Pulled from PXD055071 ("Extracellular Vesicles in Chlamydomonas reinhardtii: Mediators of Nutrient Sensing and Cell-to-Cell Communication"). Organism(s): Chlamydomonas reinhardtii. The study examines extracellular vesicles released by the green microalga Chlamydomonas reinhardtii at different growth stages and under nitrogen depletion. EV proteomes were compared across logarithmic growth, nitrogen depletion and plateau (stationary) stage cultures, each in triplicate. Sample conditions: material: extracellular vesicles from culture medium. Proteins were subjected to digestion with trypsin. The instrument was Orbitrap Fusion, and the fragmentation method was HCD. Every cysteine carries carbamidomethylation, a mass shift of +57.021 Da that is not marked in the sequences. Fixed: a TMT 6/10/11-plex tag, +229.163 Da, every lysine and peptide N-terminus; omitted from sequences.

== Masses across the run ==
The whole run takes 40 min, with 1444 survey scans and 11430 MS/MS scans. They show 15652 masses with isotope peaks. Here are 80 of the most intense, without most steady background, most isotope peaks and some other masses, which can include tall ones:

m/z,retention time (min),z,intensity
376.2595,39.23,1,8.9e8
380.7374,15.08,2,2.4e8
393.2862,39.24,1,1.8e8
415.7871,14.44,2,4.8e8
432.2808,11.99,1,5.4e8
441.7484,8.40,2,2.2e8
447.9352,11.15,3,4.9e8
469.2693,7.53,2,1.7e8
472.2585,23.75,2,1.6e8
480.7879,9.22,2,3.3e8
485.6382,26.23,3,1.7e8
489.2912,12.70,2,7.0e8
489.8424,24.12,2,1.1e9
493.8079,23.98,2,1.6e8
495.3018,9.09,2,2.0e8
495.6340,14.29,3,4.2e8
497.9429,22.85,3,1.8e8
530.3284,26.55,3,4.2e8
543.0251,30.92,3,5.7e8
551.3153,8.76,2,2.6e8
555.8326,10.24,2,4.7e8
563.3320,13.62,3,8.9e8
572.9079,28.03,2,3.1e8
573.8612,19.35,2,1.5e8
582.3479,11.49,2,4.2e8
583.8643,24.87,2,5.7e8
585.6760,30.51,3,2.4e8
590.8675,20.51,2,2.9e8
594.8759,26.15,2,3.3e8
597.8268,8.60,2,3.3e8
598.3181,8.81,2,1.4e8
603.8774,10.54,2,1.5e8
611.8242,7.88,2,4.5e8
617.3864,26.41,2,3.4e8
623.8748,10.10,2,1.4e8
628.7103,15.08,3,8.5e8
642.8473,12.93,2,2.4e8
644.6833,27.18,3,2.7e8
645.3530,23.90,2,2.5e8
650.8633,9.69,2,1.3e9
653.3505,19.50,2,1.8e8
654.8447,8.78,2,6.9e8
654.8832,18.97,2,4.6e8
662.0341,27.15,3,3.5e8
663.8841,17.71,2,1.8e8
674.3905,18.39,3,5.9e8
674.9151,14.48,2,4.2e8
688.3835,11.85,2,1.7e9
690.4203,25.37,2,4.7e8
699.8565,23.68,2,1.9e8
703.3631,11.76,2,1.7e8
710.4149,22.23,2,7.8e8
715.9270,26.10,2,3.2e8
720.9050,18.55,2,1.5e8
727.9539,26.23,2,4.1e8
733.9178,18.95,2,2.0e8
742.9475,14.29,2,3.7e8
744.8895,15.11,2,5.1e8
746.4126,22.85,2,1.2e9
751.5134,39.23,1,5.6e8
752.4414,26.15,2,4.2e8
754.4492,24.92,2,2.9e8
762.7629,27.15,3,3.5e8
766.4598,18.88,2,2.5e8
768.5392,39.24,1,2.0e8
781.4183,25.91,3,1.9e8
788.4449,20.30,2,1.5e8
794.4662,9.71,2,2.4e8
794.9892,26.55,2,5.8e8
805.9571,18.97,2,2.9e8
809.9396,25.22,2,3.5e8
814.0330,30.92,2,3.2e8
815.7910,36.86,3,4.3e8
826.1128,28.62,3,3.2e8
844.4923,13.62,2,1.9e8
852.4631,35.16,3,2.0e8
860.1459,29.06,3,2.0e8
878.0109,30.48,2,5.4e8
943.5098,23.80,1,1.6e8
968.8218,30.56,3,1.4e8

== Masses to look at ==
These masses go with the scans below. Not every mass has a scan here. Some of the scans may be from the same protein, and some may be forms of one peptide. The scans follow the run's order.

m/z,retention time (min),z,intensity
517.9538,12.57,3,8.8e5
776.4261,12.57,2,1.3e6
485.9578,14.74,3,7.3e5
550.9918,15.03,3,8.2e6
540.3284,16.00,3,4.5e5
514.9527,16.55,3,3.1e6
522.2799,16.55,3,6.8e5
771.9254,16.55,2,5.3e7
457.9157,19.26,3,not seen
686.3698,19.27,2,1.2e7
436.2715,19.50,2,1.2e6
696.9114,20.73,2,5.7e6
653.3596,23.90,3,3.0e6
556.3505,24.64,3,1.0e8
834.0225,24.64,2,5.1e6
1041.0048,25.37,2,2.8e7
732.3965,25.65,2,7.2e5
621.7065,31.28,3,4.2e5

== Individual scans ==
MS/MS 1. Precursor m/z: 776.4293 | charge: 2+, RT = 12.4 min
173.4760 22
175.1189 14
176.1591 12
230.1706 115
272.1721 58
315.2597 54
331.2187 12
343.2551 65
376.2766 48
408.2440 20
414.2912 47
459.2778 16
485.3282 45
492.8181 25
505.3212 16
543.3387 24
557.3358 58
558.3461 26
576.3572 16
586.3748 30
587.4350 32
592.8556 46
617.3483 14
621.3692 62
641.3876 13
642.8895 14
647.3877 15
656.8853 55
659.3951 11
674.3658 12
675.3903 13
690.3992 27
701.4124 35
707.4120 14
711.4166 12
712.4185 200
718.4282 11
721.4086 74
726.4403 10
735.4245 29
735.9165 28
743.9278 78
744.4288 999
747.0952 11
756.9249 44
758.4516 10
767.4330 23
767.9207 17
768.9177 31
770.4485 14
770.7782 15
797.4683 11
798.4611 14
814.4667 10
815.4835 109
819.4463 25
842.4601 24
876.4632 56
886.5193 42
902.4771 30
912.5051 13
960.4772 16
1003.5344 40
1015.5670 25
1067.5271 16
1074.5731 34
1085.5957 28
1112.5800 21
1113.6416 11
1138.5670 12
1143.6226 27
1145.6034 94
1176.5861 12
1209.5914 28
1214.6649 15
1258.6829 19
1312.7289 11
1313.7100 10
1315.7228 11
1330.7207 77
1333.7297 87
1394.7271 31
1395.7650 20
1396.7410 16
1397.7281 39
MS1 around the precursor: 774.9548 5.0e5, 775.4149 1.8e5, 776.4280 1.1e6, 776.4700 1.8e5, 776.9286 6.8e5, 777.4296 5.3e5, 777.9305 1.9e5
Candidate: IAATM(ox)ENAQ(deam)K
Confidence: 90%
Competing matches: none in contention
From: Maltose/maltodextrin-binding periplasmic protein (malE, P0AEX9, Escherichia coli)
Identified fragments:
| m/z | ion |
|---|---|
| 376.28 | y1+ |
| 505.32 | y2+ |
| 576.36 | y3+ |
| 690.40 | y4+ |
| 819.45 | y5+ |
| 1067.53 | y7+ |
| 1138.57 | y8+ |
| 1209.59 | y9+ |
| 343.26 | b1+ |
| 414.29 | b2+ |
| 485.33 | b3+ |
| 586.37 | b4+ |
| 1176.59 | b9+ |
| 558.35 | y3-H2O+ |
| 902.48 | y6-CH4SO+ |
| 1003.53 | y7-CH4SO+ |
| 1145.60 | y9-CH4SO+ |
| 798.46 | b6-CH4SO+ |
| 912.51 | b7-CH4SO+ |
| 1112.58 | b9-CH4SO+ |
| 315.26 | a1+ |
| 744.43 | precursor-CH4SO++ |
| 767.43 | precursor-H2O++ |
| 767.92 | precursor-NH3++ |
| 230.17 | whole tag |

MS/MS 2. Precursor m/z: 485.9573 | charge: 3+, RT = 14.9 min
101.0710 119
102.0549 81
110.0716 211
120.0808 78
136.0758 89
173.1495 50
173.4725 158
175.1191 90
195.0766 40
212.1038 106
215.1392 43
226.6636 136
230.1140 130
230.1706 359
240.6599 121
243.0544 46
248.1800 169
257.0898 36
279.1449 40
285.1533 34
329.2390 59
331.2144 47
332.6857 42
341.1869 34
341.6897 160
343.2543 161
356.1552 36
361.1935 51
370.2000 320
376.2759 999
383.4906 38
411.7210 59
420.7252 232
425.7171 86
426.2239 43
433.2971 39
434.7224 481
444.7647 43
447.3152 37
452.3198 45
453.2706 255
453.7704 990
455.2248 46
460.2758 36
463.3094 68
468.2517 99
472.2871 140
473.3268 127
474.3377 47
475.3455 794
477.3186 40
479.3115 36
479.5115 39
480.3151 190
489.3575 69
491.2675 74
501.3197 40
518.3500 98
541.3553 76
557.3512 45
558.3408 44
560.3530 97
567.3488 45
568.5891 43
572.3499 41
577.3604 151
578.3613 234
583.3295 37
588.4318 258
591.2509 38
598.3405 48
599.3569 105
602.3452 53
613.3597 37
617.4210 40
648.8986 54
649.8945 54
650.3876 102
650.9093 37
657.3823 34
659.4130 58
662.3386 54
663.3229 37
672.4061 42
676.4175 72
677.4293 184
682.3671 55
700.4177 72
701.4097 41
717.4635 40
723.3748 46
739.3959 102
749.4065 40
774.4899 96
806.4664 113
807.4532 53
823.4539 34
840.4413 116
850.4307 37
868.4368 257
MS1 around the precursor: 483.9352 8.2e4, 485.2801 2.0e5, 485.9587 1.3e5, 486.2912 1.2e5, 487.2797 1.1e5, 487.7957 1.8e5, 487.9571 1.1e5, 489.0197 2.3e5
Candidate: LHSDGELVK
Confidence: 99%
Competing matches: none in contention
From: Uncharacterized protein (CHLRE_13g584200v5, A8HU96)
Identified fragments:
| m/z | ion |
|---|---|
| 376.28 | y1+ |
| 475.35 | y2+ |
| 588.43 | y3+ |
| 717.46 | y4+ |
| 774.49 | y5+ |
| 343.25 | b1+ |
| 480.32 | b2+ |
| 240.66 | b2++ |
| 567.35 | b3+ |
| 682.37 | b4+ |
| 341.69 | b4++ |
| 739.40 | b5+ |
| 370.20 | b5++ |
| 868.44 | b6+ |
| 434.72 | b6++ |
| 491.27 | b7++ |
| 332.69 | b4-H2O++ |
| 361.19 | b5-H2O++ |
| 850.43 | b6-H2O+ |
| 425.72 | b6-H2O++ |
| 452.32 | a2+ |
| 840.44 | a6+ |
| 102.05 | immonium E |
| 110.07 | immonium H |
| 230.17 | whole tag |

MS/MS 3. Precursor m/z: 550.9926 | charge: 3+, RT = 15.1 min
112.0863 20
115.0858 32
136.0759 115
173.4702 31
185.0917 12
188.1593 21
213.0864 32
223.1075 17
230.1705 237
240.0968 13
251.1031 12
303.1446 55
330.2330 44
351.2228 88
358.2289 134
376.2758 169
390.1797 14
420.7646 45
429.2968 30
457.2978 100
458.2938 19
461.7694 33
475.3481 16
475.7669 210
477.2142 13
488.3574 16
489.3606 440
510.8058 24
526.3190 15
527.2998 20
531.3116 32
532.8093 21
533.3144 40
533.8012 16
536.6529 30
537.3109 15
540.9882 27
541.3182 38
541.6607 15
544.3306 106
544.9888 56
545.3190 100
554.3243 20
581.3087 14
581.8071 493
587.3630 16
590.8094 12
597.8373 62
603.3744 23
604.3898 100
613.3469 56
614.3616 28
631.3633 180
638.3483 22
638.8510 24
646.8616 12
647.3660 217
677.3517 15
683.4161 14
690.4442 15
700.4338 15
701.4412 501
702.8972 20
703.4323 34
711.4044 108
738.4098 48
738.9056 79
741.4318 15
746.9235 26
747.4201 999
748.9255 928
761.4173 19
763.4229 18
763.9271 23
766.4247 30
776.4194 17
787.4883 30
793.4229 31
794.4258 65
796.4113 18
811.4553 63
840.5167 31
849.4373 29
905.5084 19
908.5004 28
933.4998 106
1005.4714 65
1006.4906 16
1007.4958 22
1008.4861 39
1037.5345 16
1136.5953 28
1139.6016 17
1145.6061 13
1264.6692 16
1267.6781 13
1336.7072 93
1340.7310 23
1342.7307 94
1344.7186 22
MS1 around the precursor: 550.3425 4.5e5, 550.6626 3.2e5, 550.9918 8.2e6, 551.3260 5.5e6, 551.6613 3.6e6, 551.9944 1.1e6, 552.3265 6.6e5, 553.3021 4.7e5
Candidate: QVSSYRPDLK
Confidence: 99%
Competing matches: none in contention
From: Ribosomal eL28/Mak16 domain-containing protein (CHLRE_11g467578v5, A0A2K3D7C4)
Identified fragments:
| m/z | ion |
|---|---|
| 376.28 | y1+ |
| 489.36 | y2+ |
| 604.39 | y3+ |
| 701.44 | y4+ |
| 351.22 | y4++ |
| 510.81 | y6++ |
| 554.32 | y7++ |
| 597.84 | y8++ |
| 647.37 | y9++ |
| 358.23 | b1+ |
| 457.30 | b2+ |
| 544.33 | b3+ |
| 631.36 | b4+ |
| 794.43 | b5+ |
| 475.77 | b6++ |
| 581.81 | b8++ |
| 638.35 | b9++ |
| 587.36 | y3-NH3+ |
| 840.52 | y5-NH3+ |
| 420.76 | y5-NH3++ |
| 526.32 | b3-H2O+ |
| 527.30 | b3-NH3+ |
| 613.35 | b4-H2O+ |
| 776.42 | b5-H2O+ |
| 933.50 | b6-NH3+ |
| 330.23 | a1+ |
| 544.99 | precursor-H2O+++ |
| 545.32 | precursor-NH3+++ |
| 185.09 | int(PD-CO) |
| 213.09 | int(PD) |
| 223.11 | int(SY-CO) |
| 251.10 | int(SY) |
| 112.09 | immonium R-NH3 |
| 136.08 | immonium Y |
| 230.17 | whole tag |
| 638.85 | b9++ 13C |

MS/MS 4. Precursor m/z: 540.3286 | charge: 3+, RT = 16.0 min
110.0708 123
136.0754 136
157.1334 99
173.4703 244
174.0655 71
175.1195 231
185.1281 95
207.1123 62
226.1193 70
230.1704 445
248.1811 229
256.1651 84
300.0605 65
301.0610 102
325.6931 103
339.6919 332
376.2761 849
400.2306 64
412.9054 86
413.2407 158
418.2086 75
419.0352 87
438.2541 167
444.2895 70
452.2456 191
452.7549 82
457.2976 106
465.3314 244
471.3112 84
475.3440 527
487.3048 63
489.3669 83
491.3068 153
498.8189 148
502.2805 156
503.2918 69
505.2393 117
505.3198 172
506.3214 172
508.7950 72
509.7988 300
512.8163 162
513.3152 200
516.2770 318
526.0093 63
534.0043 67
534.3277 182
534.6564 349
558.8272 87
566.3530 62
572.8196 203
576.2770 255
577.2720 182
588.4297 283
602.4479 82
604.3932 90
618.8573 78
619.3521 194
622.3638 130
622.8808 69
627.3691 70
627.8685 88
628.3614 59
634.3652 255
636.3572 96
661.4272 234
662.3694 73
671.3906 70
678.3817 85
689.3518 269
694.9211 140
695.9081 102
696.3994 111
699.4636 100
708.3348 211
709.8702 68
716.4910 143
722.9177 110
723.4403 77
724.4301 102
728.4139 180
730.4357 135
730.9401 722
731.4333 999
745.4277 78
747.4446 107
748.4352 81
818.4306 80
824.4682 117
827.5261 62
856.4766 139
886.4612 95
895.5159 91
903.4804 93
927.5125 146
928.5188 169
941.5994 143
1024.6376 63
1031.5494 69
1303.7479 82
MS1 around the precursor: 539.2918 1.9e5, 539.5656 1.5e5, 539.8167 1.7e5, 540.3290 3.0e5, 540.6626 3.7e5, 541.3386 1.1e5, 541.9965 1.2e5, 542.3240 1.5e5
Candidate: RYEPQQLVK
Confidence: 70%
Competing matches: none in contention
From: Sulfotransferase (CHLRE_04g230732v5, A0A2K3DV06), if the peptide is right
Identified fragments:
| m/z | ion |
|---|---|
| 376.28 | y1+ |
| 475.34 | y2+ |
| 588.43 | y3+ |
| 716.49 | y4+ |
| 941.60 | y6+ |
| 678.38 | b3+ |
| 339.69 | b3++ |
| 903.48 | b5+ |
| 452.25 | b5++ |
| 1031.55 | b6+ |
| 516.28 | b6++ |
| 572.82 | b7++ |
| 699.46 | y4-NH3+ |
| 827.53 | y5-NH3+ |
| 886.46 | b5-NH3+ |
| 534.33 | precursor-H2O+++ |
| 534.66 | precursor-NH3+++ |
| 136.08 | immonium Y |
| 230.17 | whole tag |

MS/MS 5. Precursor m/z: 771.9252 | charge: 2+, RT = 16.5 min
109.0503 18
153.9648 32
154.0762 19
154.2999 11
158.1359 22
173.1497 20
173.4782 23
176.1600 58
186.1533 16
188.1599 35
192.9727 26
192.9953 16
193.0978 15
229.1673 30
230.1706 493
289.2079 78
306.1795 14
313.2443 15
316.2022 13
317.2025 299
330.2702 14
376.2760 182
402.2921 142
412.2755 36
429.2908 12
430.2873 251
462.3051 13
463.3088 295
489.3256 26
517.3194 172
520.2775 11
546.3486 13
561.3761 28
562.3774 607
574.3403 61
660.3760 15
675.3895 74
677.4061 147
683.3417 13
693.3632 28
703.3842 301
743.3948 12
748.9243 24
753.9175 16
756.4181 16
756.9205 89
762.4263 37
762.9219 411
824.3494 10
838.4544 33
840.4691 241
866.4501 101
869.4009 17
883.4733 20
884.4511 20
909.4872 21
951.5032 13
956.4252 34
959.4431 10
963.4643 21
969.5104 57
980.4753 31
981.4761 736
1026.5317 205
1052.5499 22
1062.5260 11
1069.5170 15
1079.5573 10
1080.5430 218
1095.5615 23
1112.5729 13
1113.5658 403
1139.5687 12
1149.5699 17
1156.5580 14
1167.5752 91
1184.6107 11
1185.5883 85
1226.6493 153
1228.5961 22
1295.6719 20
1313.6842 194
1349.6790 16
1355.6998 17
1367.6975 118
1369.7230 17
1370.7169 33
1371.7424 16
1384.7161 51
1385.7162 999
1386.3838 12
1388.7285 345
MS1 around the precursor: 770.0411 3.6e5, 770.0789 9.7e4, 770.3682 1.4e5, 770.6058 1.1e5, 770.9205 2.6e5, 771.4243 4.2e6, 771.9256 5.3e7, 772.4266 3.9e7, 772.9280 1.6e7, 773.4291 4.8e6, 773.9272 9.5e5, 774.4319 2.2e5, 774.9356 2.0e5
Candidate: SISGEYDVSK
Confidence: 99%
Competing matches: none in contention
From: Uncharacterized protein (CHLRE_01g002500v5, A0A2K3E4T1)
Identified fragments:
| m/z | ion |
|---|---|
| 376.28 | y1+ |
| 463.31 | y2+ |
| 562.38 | y3+ |
| 677.41 | y4+ |
| 840.47 | y5+ |
| 969.51 | y6+ |
| 1026.53 | y7+ |
| 1113.57 | y8+ |
| 1226.65 | y9+ |
| 317.20 | b1+ |
| 430.29 | b2+ |
| 517.32 | b3+ |
| 574.34 | b4+ |
| 703.38 | b5+ |
| 866.45 | b6+ |
| 981.48 | b7+ |
| 1080.54 | b8+ |
| 1167.58 | b9+ |
| 660.38 | y4-NH3+ |
| 951.50 | y6-H2O+ |
| 1095.56 | y8-H2O+ |
| 412.28 | b2-H2O+ |
| 963.46 | b7-H2O+ |
| 1062.53 | b8-H2O+ |
| 1149.57 | b9-H2O+ |
| 289.21 | a1+ |
| 402.29 | a2+ |
| 489.33 | a3+ |
| 546.35 | a4+ |
| 675.39 | a5+ |
| 838.45 | a6+ |
| 1052.55 | a8+ |
| 762.92 | precursor-H2O++ |
| 230.17 | whole tag |

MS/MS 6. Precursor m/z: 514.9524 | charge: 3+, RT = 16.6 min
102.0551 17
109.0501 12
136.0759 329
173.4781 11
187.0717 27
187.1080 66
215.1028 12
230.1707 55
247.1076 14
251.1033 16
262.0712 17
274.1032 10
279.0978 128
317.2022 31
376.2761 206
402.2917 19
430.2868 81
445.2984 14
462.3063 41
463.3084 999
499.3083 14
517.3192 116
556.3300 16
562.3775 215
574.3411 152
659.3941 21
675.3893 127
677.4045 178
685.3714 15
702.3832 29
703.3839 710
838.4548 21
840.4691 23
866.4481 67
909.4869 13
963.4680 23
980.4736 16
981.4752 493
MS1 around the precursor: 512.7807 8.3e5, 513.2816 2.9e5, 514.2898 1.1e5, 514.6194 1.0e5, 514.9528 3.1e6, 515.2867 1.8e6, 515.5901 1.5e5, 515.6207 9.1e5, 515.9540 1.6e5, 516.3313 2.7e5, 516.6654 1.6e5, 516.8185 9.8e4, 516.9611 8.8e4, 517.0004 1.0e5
Same neutral mass as scan 5, in a different charge state and at about the same time. Recurring here: scan 5's b5+, b6+, b7+, y1+, y2+, y3+, y4+ and y5+.
Candidate: SISGEYDVSK
Confidence: 99%
Competing matches: none in contention
From: Uncharacterized protein (CHLRE_01g002500v5, A0A2K3E4T1)
Identified fragments:
| m/z | ion |
|---|---|
| 376.28 | y1+ |
| 463.31 | y2+ |
| 562.38 | y3+ |
| 677.40 | y4+ |
| 840.47 | y5+ |
| 317.20 | b1+ |
| 430.29 | b2+ |
| 517.32 | b3+ |
| 574.34 | b4+ |
| 703.38 | b5+ |
| 866.45 | b6+ |
| 981.48 | b7+ |
| 445.30 | y2-H2O+ |
| 659.39 | y4-H2O+ |
| 499.31 | b3-H2O+ |
| 556.33 | b4-H2O+ |
| 685.37 | b5-H2O+ |
| 963.47 | b7-H2O+ |
| 402.29 | a2+ |
| 675.39 | a5+ |
| 838.45 | a6+ |
| 187.07 | int(GE) |
| 187.11 | int(VS) |
| 215.10 | int(DV) |
| 251.10 | int(YD-CO) |
| 274.10 | int(SGE) |
| 279.10 | int(YD) |
| 102.06 | immonium E |
| 136.08 | immonium Y |
| 230.17 | whole tag |

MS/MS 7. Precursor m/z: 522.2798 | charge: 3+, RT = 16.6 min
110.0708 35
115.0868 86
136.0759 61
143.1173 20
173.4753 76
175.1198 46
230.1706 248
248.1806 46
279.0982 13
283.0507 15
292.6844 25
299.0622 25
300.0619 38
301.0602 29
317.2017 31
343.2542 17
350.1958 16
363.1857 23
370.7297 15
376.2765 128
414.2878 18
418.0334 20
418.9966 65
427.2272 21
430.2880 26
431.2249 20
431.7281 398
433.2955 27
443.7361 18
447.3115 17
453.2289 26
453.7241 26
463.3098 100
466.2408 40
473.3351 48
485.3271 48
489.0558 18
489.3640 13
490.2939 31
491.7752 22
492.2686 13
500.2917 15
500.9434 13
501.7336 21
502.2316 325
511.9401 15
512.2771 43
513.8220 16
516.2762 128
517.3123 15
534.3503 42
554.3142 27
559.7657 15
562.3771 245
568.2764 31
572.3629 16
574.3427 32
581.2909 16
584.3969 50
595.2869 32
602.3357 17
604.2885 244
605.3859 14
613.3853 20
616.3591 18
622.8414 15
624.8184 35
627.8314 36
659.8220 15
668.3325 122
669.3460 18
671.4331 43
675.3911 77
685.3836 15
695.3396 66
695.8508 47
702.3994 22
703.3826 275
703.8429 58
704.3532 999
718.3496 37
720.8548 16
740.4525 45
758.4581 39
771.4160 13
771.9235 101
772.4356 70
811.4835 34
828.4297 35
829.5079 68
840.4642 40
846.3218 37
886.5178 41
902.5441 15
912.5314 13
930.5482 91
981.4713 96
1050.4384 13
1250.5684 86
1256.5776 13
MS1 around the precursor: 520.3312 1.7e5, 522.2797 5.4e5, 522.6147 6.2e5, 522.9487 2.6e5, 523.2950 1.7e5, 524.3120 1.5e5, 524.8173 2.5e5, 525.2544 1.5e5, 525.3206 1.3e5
Compared with scan 5, this peptide measures about 21.98 Da heavier. The peaks in common include scan 5's b1+, b2+, b3+, b4+, b5+, y1+, y2+ and y3+.
Candidate: SISGEYDVSK, carrying a sodium ion in place of a proton (+21.982 Da) at an undetermined site
Confidence: 90%
Competing matches: none in contention
From: Uncharacterized protein (CHLRE_01g002500v5, A0A2K3E4T1)
Identified fragments:
| m/z | ion |
|---|---|
| 376.28 | y1+ |
| 463.31 | y2+ |
| 562.38 | y3+ |
| 350.20 | y4++ |
| 431.73 | y5++ |
| 568.28 | y8++ |
| 624.82 | y9++ |
| 317.20 | b1+ |
| 430.29 | b2+ |
| 517.31 | b3+ |
| 574.34 | b4+ |
| 703.38 | b5+ |
| 559.77 | y8-NH3++ |
| 675.39 | a5+ |
| 516.28 | precursor-H2O+++ |
| 136.08 | immonium Y |
| 230.17 | whole tag |

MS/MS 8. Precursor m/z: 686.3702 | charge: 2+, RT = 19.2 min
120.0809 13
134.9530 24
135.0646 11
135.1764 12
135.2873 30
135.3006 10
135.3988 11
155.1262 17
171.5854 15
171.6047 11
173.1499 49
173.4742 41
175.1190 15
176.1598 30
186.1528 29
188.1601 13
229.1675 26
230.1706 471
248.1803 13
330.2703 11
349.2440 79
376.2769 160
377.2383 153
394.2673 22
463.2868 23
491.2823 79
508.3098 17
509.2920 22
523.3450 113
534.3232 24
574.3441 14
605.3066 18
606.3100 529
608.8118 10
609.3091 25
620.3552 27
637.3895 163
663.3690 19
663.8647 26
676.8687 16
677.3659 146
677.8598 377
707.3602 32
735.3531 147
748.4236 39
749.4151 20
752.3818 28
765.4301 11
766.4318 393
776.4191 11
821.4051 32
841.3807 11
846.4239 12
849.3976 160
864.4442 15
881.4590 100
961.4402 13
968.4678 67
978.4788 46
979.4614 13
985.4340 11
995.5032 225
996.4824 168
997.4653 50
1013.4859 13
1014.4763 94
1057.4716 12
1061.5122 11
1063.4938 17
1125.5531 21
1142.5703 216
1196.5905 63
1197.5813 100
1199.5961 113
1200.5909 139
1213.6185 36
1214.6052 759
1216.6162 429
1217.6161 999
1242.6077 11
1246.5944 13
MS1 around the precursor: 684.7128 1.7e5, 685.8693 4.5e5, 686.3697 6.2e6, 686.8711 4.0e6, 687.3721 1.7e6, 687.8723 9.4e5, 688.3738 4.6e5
Candidate: FNDENFK
Confidence: 99%
Competing matches: none in contention
From: Peptidyl-prolyl cis-trans isomerase (CHLRE_12g495951v5, A8JDL5)
Identified fragments:
| m/z | ion |
|---|---|
| 376.28 | y1+ |
| 523.35 | y2+ |
| 637.39 | y3+ |
| 766.43 | y4+ |
| 881.46 | y5+ |
| 995.50 | y6+ |
| 377.24 | b1+ |
| 491.28 | b2+ |
| 606.31 | b3+ |
| 735.35 | b4+ |
| 849.40 | b5+ |
| 748.42 | y4-H2O+ |
| 978.48 | y6-NH3+ |
| 349.24 | a1+ |
| 463.29 | a2+ |
| 707.36 | a4+ |
| 821.41 | a5+ |
| 677.37 | precursor-H2O++ |
| 677.86 | precursor-NH3++ |
| 120.08 | immonium F |
| 230.17 | whole tag |

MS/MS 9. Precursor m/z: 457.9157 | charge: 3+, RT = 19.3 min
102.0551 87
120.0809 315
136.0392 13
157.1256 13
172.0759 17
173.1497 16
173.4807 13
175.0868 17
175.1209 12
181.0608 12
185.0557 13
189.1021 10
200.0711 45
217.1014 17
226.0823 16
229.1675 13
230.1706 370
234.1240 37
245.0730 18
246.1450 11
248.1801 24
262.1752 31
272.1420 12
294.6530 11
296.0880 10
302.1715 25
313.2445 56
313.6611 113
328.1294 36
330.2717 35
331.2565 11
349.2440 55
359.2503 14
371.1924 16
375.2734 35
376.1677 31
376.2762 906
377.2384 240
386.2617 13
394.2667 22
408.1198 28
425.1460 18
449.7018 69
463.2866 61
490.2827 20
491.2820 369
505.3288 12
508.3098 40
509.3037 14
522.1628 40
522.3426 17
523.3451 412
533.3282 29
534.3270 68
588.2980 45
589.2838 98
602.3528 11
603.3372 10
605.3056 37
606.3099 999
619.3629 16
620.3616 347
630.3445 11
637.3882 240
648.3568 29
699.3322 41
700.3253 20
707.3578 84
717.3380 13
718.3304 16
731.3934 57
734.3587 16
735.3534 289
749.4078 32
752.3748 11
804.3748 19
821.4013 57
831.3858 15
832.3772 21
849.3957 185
Same neutral mass as scan 8, in a different charge state and at about the same time. Shared peaks include scan 8's b1+, b2+, b3+, b4+, b5+, y1+, y2+ and y3+.
Candidate: FNDENFK
Confidence: 98%
Competing matches: none in contention
From: Peptidyl-prolyl cis-trans isomerase (CHLRE_12g495951v5, A8JDL5)
Identified fragments:
| m/z | ion |
|---|---|
| 376.28 | y1+ |
| 523.35 | y2+ |
| 262.18 | y2++ |
| 637.39 | y3+ |
| 377.24 | b1+ |
| 491.28 | b2+ |
| 606.31 | b3+ |
| 735.35 | b4+ |
| 849.40 | b5+ |
| 359.25 | y1-NH3+ |
| 620.36 | y3-NH3+ |
| 749.41 | y4-NH3+ |
| 588.30 | b3-H2O+ |
| 589.28 | b3-NH3+ |
| 717.34 | b4-H2O+ |
| 718.33 | b4-NH3+ |
| 831.39 | b5-H2O+ |
| 349.24 | a1+ |
| 463.29 | a2+ |
| 707.36 | a4+ |
| 821.40 | a5+ |
| 102.06 | immonium E |
| 120.08 | immonium F |
| 230.17 | whole tag |

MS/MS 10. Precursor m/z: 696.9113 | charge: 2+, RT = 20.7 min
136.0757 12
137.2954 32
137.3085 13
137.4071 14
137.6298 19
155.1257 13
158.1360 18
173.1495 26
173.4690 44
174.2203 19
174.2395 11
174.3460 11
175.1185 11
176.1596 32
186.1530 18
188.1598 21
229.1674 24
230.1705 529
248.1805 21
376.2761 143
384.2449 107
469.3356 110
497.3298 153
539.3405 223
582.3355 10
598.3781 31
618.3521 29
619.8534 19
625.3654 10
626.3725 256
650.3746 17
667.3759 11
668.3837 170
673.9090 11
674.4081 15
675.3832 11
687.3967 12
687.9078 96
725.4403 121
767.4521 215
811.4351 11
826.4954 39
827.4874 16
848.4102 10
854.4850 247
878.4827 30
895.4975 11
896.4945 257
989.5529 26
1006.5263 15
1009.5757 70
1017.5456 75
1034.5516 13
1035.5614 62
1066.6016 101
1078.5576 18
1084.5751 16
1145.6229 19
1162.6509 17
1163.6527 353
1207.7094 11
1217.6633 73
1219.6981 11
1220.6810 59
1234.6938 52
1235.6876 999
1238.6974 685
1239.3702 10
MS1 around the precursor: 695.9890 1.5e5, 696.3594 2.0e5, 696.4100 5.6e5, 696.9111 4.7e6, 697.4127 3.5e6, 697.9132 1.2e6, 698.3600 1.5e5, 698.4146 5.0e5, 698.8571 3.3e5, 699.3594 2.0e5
Candidate: PGIEVEYK
Confidence: 99%
Competing matches: none in contention
From: Uncharacterized protein (CHLRE_01g002500v5, A0A2K3E4T1)
Identified fragments:
| m/z | ion |
|---|---|
| 376.28 | y1+ |
| 539.34 | y2+ |
| 668.38 | y3+ |
| 767.45 | y4+ |
| 896.49 | y5+ |
| 1009.58 | y6+ |
| 1066.60 | y7+ |
| 384.24 | b2+ |
| 497.33 | b3+ |
| 626.37 | b4+ |
| 725.44 | b5+ |
| 854.49 | b6+ |
| 1017.55 | b7+ |
| 650.37 | y3-H2O+ |
| 878.48 | y5-H2O+ |
| 469.34 | a3+ |
| 598.38 | a4+ |
| 989.55 | a7+ |
| 687.91 | precursor-H2O++ |
| 136.08 | immonium Y |
| 230.17 | whole tag |

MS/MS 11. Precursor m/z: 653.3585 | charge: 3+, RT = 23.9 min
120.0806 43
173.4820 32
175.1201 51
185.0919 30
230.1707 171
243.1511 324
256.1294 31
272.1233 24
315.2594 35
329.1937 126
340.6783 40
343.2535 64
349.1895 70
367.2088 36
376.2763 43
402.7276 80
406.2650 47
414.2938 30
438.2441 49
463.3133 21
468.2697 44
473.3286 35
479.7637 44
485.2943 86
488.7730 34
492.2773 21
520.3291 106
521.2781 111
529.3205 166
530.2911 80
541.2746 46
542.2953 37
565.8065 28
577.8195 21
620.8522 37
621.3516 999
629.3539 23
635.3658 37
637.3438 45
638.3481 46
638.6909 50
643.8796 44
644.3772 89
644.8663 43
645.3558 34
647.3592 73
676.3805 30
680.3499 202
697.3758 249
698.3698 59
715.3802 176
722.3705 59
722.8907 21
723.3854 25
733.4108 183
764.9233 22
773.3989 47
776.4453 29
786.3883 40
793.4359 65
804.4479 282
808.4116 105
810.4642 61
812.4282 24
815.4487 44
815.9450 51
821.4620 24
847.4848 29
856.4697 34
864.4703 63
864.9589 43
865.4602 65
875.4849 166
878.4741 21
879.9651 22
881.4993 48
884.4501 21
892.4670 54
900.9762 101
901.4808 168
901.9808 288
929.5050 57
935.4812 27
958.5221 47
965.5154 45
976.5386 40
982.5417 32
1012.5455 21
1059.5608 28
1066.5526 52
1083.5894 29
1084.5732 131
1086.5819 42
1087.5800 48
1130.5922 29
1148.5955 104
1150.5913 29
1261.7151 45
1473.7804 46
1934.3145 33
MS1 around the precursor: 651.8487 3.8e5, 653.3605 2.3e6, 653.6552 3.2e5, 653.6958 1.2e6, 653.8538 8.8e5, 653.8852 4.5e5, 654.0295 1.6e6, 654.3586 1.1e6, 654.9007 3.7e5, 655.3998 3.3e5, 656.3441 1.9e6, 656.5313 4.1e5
Candidate: LADFGAATTALPDRPGR
Confidence: 99%
Competing matches: none in contention
From: Protein kinase domain-containing protein (CHLRE_15g640750v5, A0A2K3CWE4)
Identified fragments:
| m/z | ion |
|---|---|
| 175.12 | y1+ |
| 329.19 | y3+ |
| 485.29 | y4+ |
| 243.15 | y4++ |
| 697.38 | y6+ |
| 349.19 | y6++ |
| 810.46 | y7+ |
| 881.50 | y8+ |
| 982.54 | y9+ |
| 1083.59 | y10+ |
| 542.30 | y10++ |
| 577.82 | y11++ |
| 715.38 | y14++ |
| 808.41 | y16++ |
| 343.25 | b1+ |
| 414.29 | b2+ |
| 529.32 | b3+ |
| 676.38 | b4+ |
| 733.41 | b5+ |
| 804.45 | b6+ |
| 875.48 | b7+ |
| 976.54 | b8+ |
| 1148.60 | b10+ |
| 1261.72 | b11+ |
| 1473.78 | b13+ |
| 815.45 | b14++ |
| 892.47 | b16++ |
| 468.27 | y4-NH3+ |
| 680.35 | y6-NH3+ |
| 340.68 | y6-NH3++ |
| 793.44 | y7-NH3+ |
| 864.47 | y8-NH3+ |
| 965.52 | y9-NH3+ |
| 1066.55 | y10-NH3+ |
| 958.52 | b8-H2O+ |
| 1059.56 | b9-H2O+ |
| 1130.59 | b10-H2O+ |
| 315.26 | a1+ |
| 847.48 | a7+ |
| 647.36 | precursor-H2O+++ |
| 120.08 | immonium F |
| 230.17 | whole tag |
| 815.95 | b14++ 13C |

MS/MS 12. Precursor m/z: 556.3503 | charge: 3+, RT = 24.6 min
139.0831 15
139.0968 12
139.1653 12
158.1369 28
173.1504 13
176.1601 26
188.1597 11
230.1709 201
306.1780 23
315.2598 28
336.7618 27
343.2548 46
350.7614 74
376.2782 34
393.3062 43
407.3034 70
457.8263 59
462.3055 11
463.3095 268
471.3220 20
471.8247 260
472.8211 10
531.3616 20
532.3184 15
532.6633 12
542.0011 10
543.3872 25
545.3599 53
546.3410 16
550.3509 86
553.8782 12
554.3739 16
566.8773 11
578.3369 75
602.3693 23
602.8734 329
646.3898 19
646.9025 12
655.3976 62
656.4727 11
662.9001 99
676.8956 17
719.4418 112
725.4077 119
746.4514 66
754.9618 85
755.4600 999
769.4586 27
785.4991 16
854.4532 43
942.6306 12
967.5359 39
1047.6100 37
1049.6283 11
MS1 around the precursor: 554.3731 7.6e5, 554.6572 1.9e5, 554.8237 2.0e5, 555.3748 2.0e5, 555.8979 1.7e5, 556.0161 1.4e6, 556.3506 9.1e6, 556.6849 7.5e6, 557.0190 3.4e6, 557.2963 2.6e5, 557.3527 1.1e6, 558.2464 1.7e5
Candidate: LKLEFDSK
Confidence: 99%
Competing matches: none in contention
From: Uncharacterized protein (CHLRE_01g002500v5, A0A2K3E4T1)
Identified fragments:
| m/z | ion |
|---|---|
| 376.28 | y1+ |
| 463.31 | y2+ |
| 578.34 | y3+ |
| 725.41 | y4+ |
| 854.45 | y5+ |
| 967.54 | y6+ |
| 662.90 | y7++ |
| 343.25 | b1+ |
| 350.76 | b2++ |
| 407.30 | b3++ |
| 471.82 | b4++ |
| 545.36 | b5++ |
| 602.87 | b6++ |
| 646.39 | b7++ |
| 315.26 | a1+ |
| 550.35 | precursor-H2O+++ |
| 230.17 | whole tag |

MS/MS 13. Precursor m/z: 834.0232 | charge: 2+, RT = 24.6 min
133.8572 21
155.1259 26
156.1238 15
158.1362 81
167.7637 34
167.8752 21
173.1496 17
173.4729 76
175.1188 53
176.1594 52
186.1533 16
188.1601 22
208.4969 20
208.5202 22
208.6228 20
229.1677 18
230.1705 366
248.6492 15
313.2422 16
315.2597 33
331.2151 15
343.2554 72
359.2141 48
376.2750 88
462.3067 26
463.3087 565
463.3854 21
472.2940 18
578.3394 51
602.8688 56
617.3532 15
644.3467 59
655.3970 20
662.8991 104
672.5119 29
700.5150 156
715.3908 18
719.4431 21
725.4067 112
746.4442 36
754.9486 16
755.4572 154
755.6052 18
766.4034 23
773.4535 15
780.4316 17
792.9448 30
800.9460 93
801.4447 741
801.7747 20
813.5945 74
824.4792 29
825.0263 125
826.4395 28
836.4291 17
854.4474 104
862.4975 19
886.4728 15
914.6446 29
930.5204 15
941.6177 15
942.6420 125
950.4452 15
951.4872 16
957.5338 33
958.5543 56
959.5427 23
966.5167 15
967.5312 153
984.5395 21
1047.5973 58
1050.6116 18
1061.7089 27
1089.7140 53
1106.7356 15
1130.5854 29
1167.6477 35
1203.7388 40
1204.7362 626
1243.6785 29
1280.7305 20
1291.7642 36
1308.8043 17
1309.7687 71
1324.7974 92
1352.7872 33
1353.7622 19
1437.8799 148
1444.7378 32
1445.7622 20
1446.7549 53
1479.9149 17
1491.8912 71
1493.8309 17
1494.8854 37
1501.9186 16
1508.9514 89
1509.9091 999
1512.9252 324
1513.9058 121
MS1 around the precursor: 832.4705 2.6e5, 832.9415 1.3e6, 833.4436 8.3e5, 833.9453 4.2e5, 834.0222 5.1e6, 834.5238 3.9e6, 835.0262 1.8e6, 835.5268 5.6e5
The same neutral mass as scan 12, at another charge and at about the same time. Shared peaks include scan 12's b6++, y1+, y2+, y3+, y4+, y5+, y6+ and y7++.
Candidate: LKLEFDSK
Confidence: 99%
Competing matches: none in contention
From: Uncharacterized protein (CHLRE_01g002500v5, A0A2K3E4T1)
Identified fragments:
| m/z | ion |
|---|---|
| 376.28 | y1+ |
| 463.31 | y2+ |
| 578.34 | y3+ |
| 725.41 | y4+ |
| 854.45 | y5+ |
| 967.53 | y6+ |
| 1324.80 | y7+ |
| 662.90 | y7++ |
| 343.26 | b1+ |
| 700.52 | b2+ |
| 813.59 | b3+ |
| 942.64 | b4+ |
| 1089.71 | b5+ |
| 1204.74 | b6+ |
| 602.87 | b6++ |
| 1291.76 | b7+ |
| 836.43 | y5-H2O+ |
| 315.26 | a1+ |
| 672.51 | a2+ |
| 914.64 | a4+ |
| 1061.71 | a5+ |
| 825.03 | precursor-H2O++ |
| 230.17 | whole tag |

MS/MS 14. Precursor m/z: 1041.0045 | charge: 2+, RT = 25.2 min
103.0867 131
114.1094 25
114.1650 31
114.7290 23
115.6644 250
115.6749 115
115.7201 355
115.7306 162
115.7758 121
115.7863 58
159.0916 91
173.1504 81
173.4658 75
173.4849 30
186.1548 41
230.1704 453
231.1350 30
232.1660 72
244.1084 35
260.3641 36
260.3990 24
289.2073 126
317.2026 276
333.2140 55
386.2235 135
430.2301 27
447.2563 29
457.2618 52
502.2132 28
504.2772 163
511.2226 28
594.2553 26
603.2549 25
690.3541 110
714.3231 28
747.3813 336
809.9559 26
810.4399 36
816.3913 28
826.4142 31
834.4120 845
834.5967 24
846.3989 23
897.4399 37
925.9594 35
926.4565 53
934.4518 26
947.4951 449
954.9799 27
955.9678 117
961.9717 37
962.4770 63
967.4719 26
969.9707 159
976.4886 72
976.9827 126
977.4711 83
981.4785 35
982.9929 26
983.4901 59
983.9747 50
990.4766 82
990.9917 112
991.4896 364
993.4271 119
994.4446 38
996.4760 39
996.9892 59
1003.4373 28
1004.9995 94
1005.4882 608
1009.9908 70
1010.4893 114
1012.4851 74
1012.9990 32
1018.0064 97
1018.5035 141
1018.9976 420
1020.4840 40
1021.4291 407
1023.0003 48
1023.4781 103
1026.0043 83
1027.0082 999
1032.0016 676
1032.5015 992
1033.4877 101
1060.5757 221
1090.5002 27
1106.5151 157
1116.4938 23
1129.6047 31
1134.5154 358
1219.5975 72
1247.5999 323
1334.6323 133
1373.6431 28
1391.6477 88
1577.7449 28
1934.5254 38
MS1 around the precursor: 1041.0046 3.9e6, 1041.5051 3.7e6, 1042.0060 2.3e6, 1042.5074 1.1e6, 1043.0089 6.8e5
Candidate: unknown

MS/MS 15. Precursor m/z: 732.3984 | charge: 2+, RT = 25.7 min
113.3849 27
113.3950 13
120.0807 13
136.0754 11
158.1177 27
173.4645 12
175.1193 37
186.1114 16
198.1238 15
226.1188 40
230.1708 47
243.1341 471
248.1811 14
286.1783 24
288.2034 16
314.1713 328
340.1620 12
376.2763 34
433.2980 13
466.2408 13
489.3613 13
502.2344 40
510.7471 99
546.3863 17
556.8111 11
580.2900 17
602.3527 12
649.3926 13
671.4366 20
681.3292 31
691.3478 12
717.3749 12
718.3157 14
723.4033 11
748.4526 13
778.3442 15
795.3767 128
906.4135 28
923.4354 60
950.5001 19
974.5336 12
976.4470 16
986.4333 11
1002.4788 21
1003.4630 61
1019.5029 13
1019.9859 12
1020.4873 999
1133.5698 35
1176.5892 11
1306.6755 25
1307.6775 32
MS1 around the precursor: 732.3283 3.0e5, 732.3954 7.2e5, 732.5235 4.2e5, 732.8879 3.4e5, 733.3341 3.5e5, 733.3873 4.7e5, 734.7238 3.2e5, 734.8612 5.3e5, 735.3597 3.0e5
Candidate: TLAQCFPELR
Confidence: 85%
Competing matches: none in contention
From: DNA-directed RNA polymerase I subunit rpa49 (CHLRE_01g070567v5, A0A2K3E8L0)
Identified fragments:
| m/z | ion |
|---|---|
| 175.12 | y1+ |
| 288.20 | y2+ |
| 1020.49 | y8+ |
| 510.75 | y8++ |
| 1133.57 | y9+ |
| 950.50 | b6+ |
| 1176.59 | b8+ |
| 1002.48 | y8-H2O+ |
| 1003.46 | y8-NH3+ |
| 502.23 | y8-NH3++ |
| 723.40 | precursor-H2O++ |
| 243.13 | int(EL) |
| 120.08 | immonium F |
| 230.17 | whole tag |

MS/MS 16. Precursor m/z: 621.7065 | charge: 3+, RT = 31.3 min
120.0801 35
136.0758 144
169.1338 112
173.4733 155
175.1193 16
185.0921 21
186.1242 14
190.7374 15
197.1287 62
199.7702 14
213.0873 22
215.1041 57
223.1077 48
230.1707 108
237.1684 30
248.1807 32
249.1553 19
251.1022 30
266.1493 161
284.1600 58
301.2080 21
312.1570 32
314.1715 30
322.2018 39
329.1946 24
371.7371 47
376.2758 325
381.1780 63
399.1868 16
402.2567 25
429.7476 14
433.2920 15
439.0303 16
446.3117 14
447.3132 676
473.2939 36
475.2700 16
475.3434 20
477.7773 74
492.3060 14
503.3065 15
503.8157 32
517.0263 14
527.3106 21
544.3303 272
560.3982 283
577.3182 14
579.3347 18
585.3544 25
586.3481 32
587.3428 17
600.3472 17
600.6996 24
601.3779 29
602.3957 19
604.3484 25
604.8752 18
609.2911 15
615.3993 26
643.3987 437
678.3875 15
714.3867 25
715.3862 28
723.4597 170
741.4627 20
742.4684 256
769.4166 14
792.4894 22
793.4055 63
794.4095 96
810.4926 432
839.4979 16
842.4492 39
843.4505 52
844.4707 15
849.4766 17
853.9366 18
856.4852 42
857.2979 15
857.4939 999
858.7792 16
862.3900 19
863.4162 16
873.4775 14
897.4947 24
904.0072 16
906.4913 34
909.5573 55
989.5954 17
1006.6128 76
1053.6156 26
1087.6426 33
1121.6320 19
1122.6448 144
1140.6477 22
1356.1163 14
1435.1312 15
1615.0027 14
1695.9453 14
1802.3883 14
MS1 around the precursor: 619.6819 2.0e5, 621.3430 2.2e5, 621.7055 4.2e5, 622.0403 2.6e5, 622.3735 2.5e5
Candidate: ATAAVVDPVSYLAK
Confidence: 99%
Competing matches: none in contention
From: Sulfotransferase (CHLRE_04g230732v5, A0A2K3DV06)
Identified fragments:
| m/z | ion |
|---|---|
| 376.28 | y1+ |
| 447.31 | y2+ |
| 560.40 | y3+ |
| 723.46 | y4+ |
| 810.49 | y5+ |
| 909.56 | y6+ |
| 1006.61 | y7+ |
| 503.82 | y7++ |
| 1121.63 | y8+ |
| 301.21 | b1+ |
| 402.26 | b2+ |
| 473.29 | b3+ |
| 544.33 | b4+ |
| 643.40 | b5+ |
| 742.47 | b6+ |
| 857.49 | b7+ |
| 1053.62 | b9+ |
| 1140.65 | b10+ |
| 792.49 | y5-H2O+ |
| 989.60 | y7-NH3+ |
| 1122.64 | b10-H2O+ |
| 615.40 | a5+ |
| 169.13 | int(PV-CO) |
| 185.09 | int(DP-CO) |
| 197.13 | int(PV) |
| 213.09 | int(DP) |
| 215.10 | int(VD) |
| 223.11 | int(SY-CO) |
| 251.10 | int(SY) |
| 266.15 | int(PVS-H2O) |
| 284.16 | int(PVS) |
| 312.16 | int(VDP) |
| 314.17 | int(VVD) |
| 399.19 | int(DPVS) |
| 136.08 | immonium Y |
| 230.17 | whole tag |

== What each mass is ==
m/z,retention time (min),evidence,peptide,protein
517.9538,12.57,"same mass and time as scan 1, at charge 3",IAATM(ox)ENAQ(deam)K,malE
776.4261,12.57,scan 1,IAATM(ox)ENAQ(deam)K,malE
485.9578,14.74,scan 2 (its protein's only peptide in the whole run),LHSDGELVK,Uncharacterized protein (A8HU96) (rests on one peptide)
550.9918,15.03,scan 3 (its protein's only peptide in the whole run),QVSSYRPDLK,Ribosomal eL28/Mak16 domain-containing protein (A0A2K3D7C4) (rests on one peptide)
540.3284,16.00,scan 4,RYEPQQLVK (uncertain),"Sulfotransferase (A0A2K3DV06), if the peptide is right"
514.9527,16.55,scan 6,SISGEYDVSK,Uncharacterized protein (A0A2K3E4T1)
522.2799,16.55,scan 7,"SISGEYDVSK and a sodium ion in place of a proton (+21.982 Da), position not fixed by the fragments",Uncharacterized protein (A0A2K3E4T1)
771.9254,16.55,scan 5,SISGEYDVSK,Uncharacterized protein (A0A2K3E4T1)
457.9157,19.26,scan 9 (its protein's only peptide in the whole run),FNDENFK,Peptidyl-prolyl cis-trans isomerase (A8JDL5) (rests on one peptide)
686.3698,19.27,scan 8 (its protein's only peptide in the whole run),FNDENFK,Peptidyl-prolyl cis-trans isomerase (A8JDL5) (rests on one peptide)
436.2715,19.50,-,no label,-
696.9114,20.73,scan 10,PGIEVEYK,Uncharacterized protein (A0A2K3E4T1)
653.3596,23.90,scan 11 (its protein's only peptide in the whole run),LADFGAATTALPDRPGR,Protein kinase domain-containing protein (A0A2K3CWE4) (rests on one peptide)
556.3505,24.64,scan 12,LKLEFDSK,Uncharacterized protein (A0A2K3E4T1)
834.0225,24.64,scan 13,LKLEFDSK,Uncharacterized protein (A0A2K3E4T1)
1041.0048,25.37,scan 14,no label,-
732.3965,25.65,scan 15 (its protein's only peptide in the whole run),TLAQCFPELR,DNA-directed RNA polymerase I subunit rpa49 (A0A2K3E8L0) (rests on one peptide)
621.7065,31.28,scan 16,ATAAVVDPVSYLAK,Sulfotransferase (A0A2K3DV06)

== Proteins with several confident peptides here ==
- Scans 5, 6, 7, 10, 12 and 13: 3 peptides of Uncharacterized protein (CHLRE_01g002500v5, A0A2K3E4T1). These scans cover residues 5-14, 42-49 and 136-143 of its 243 residues.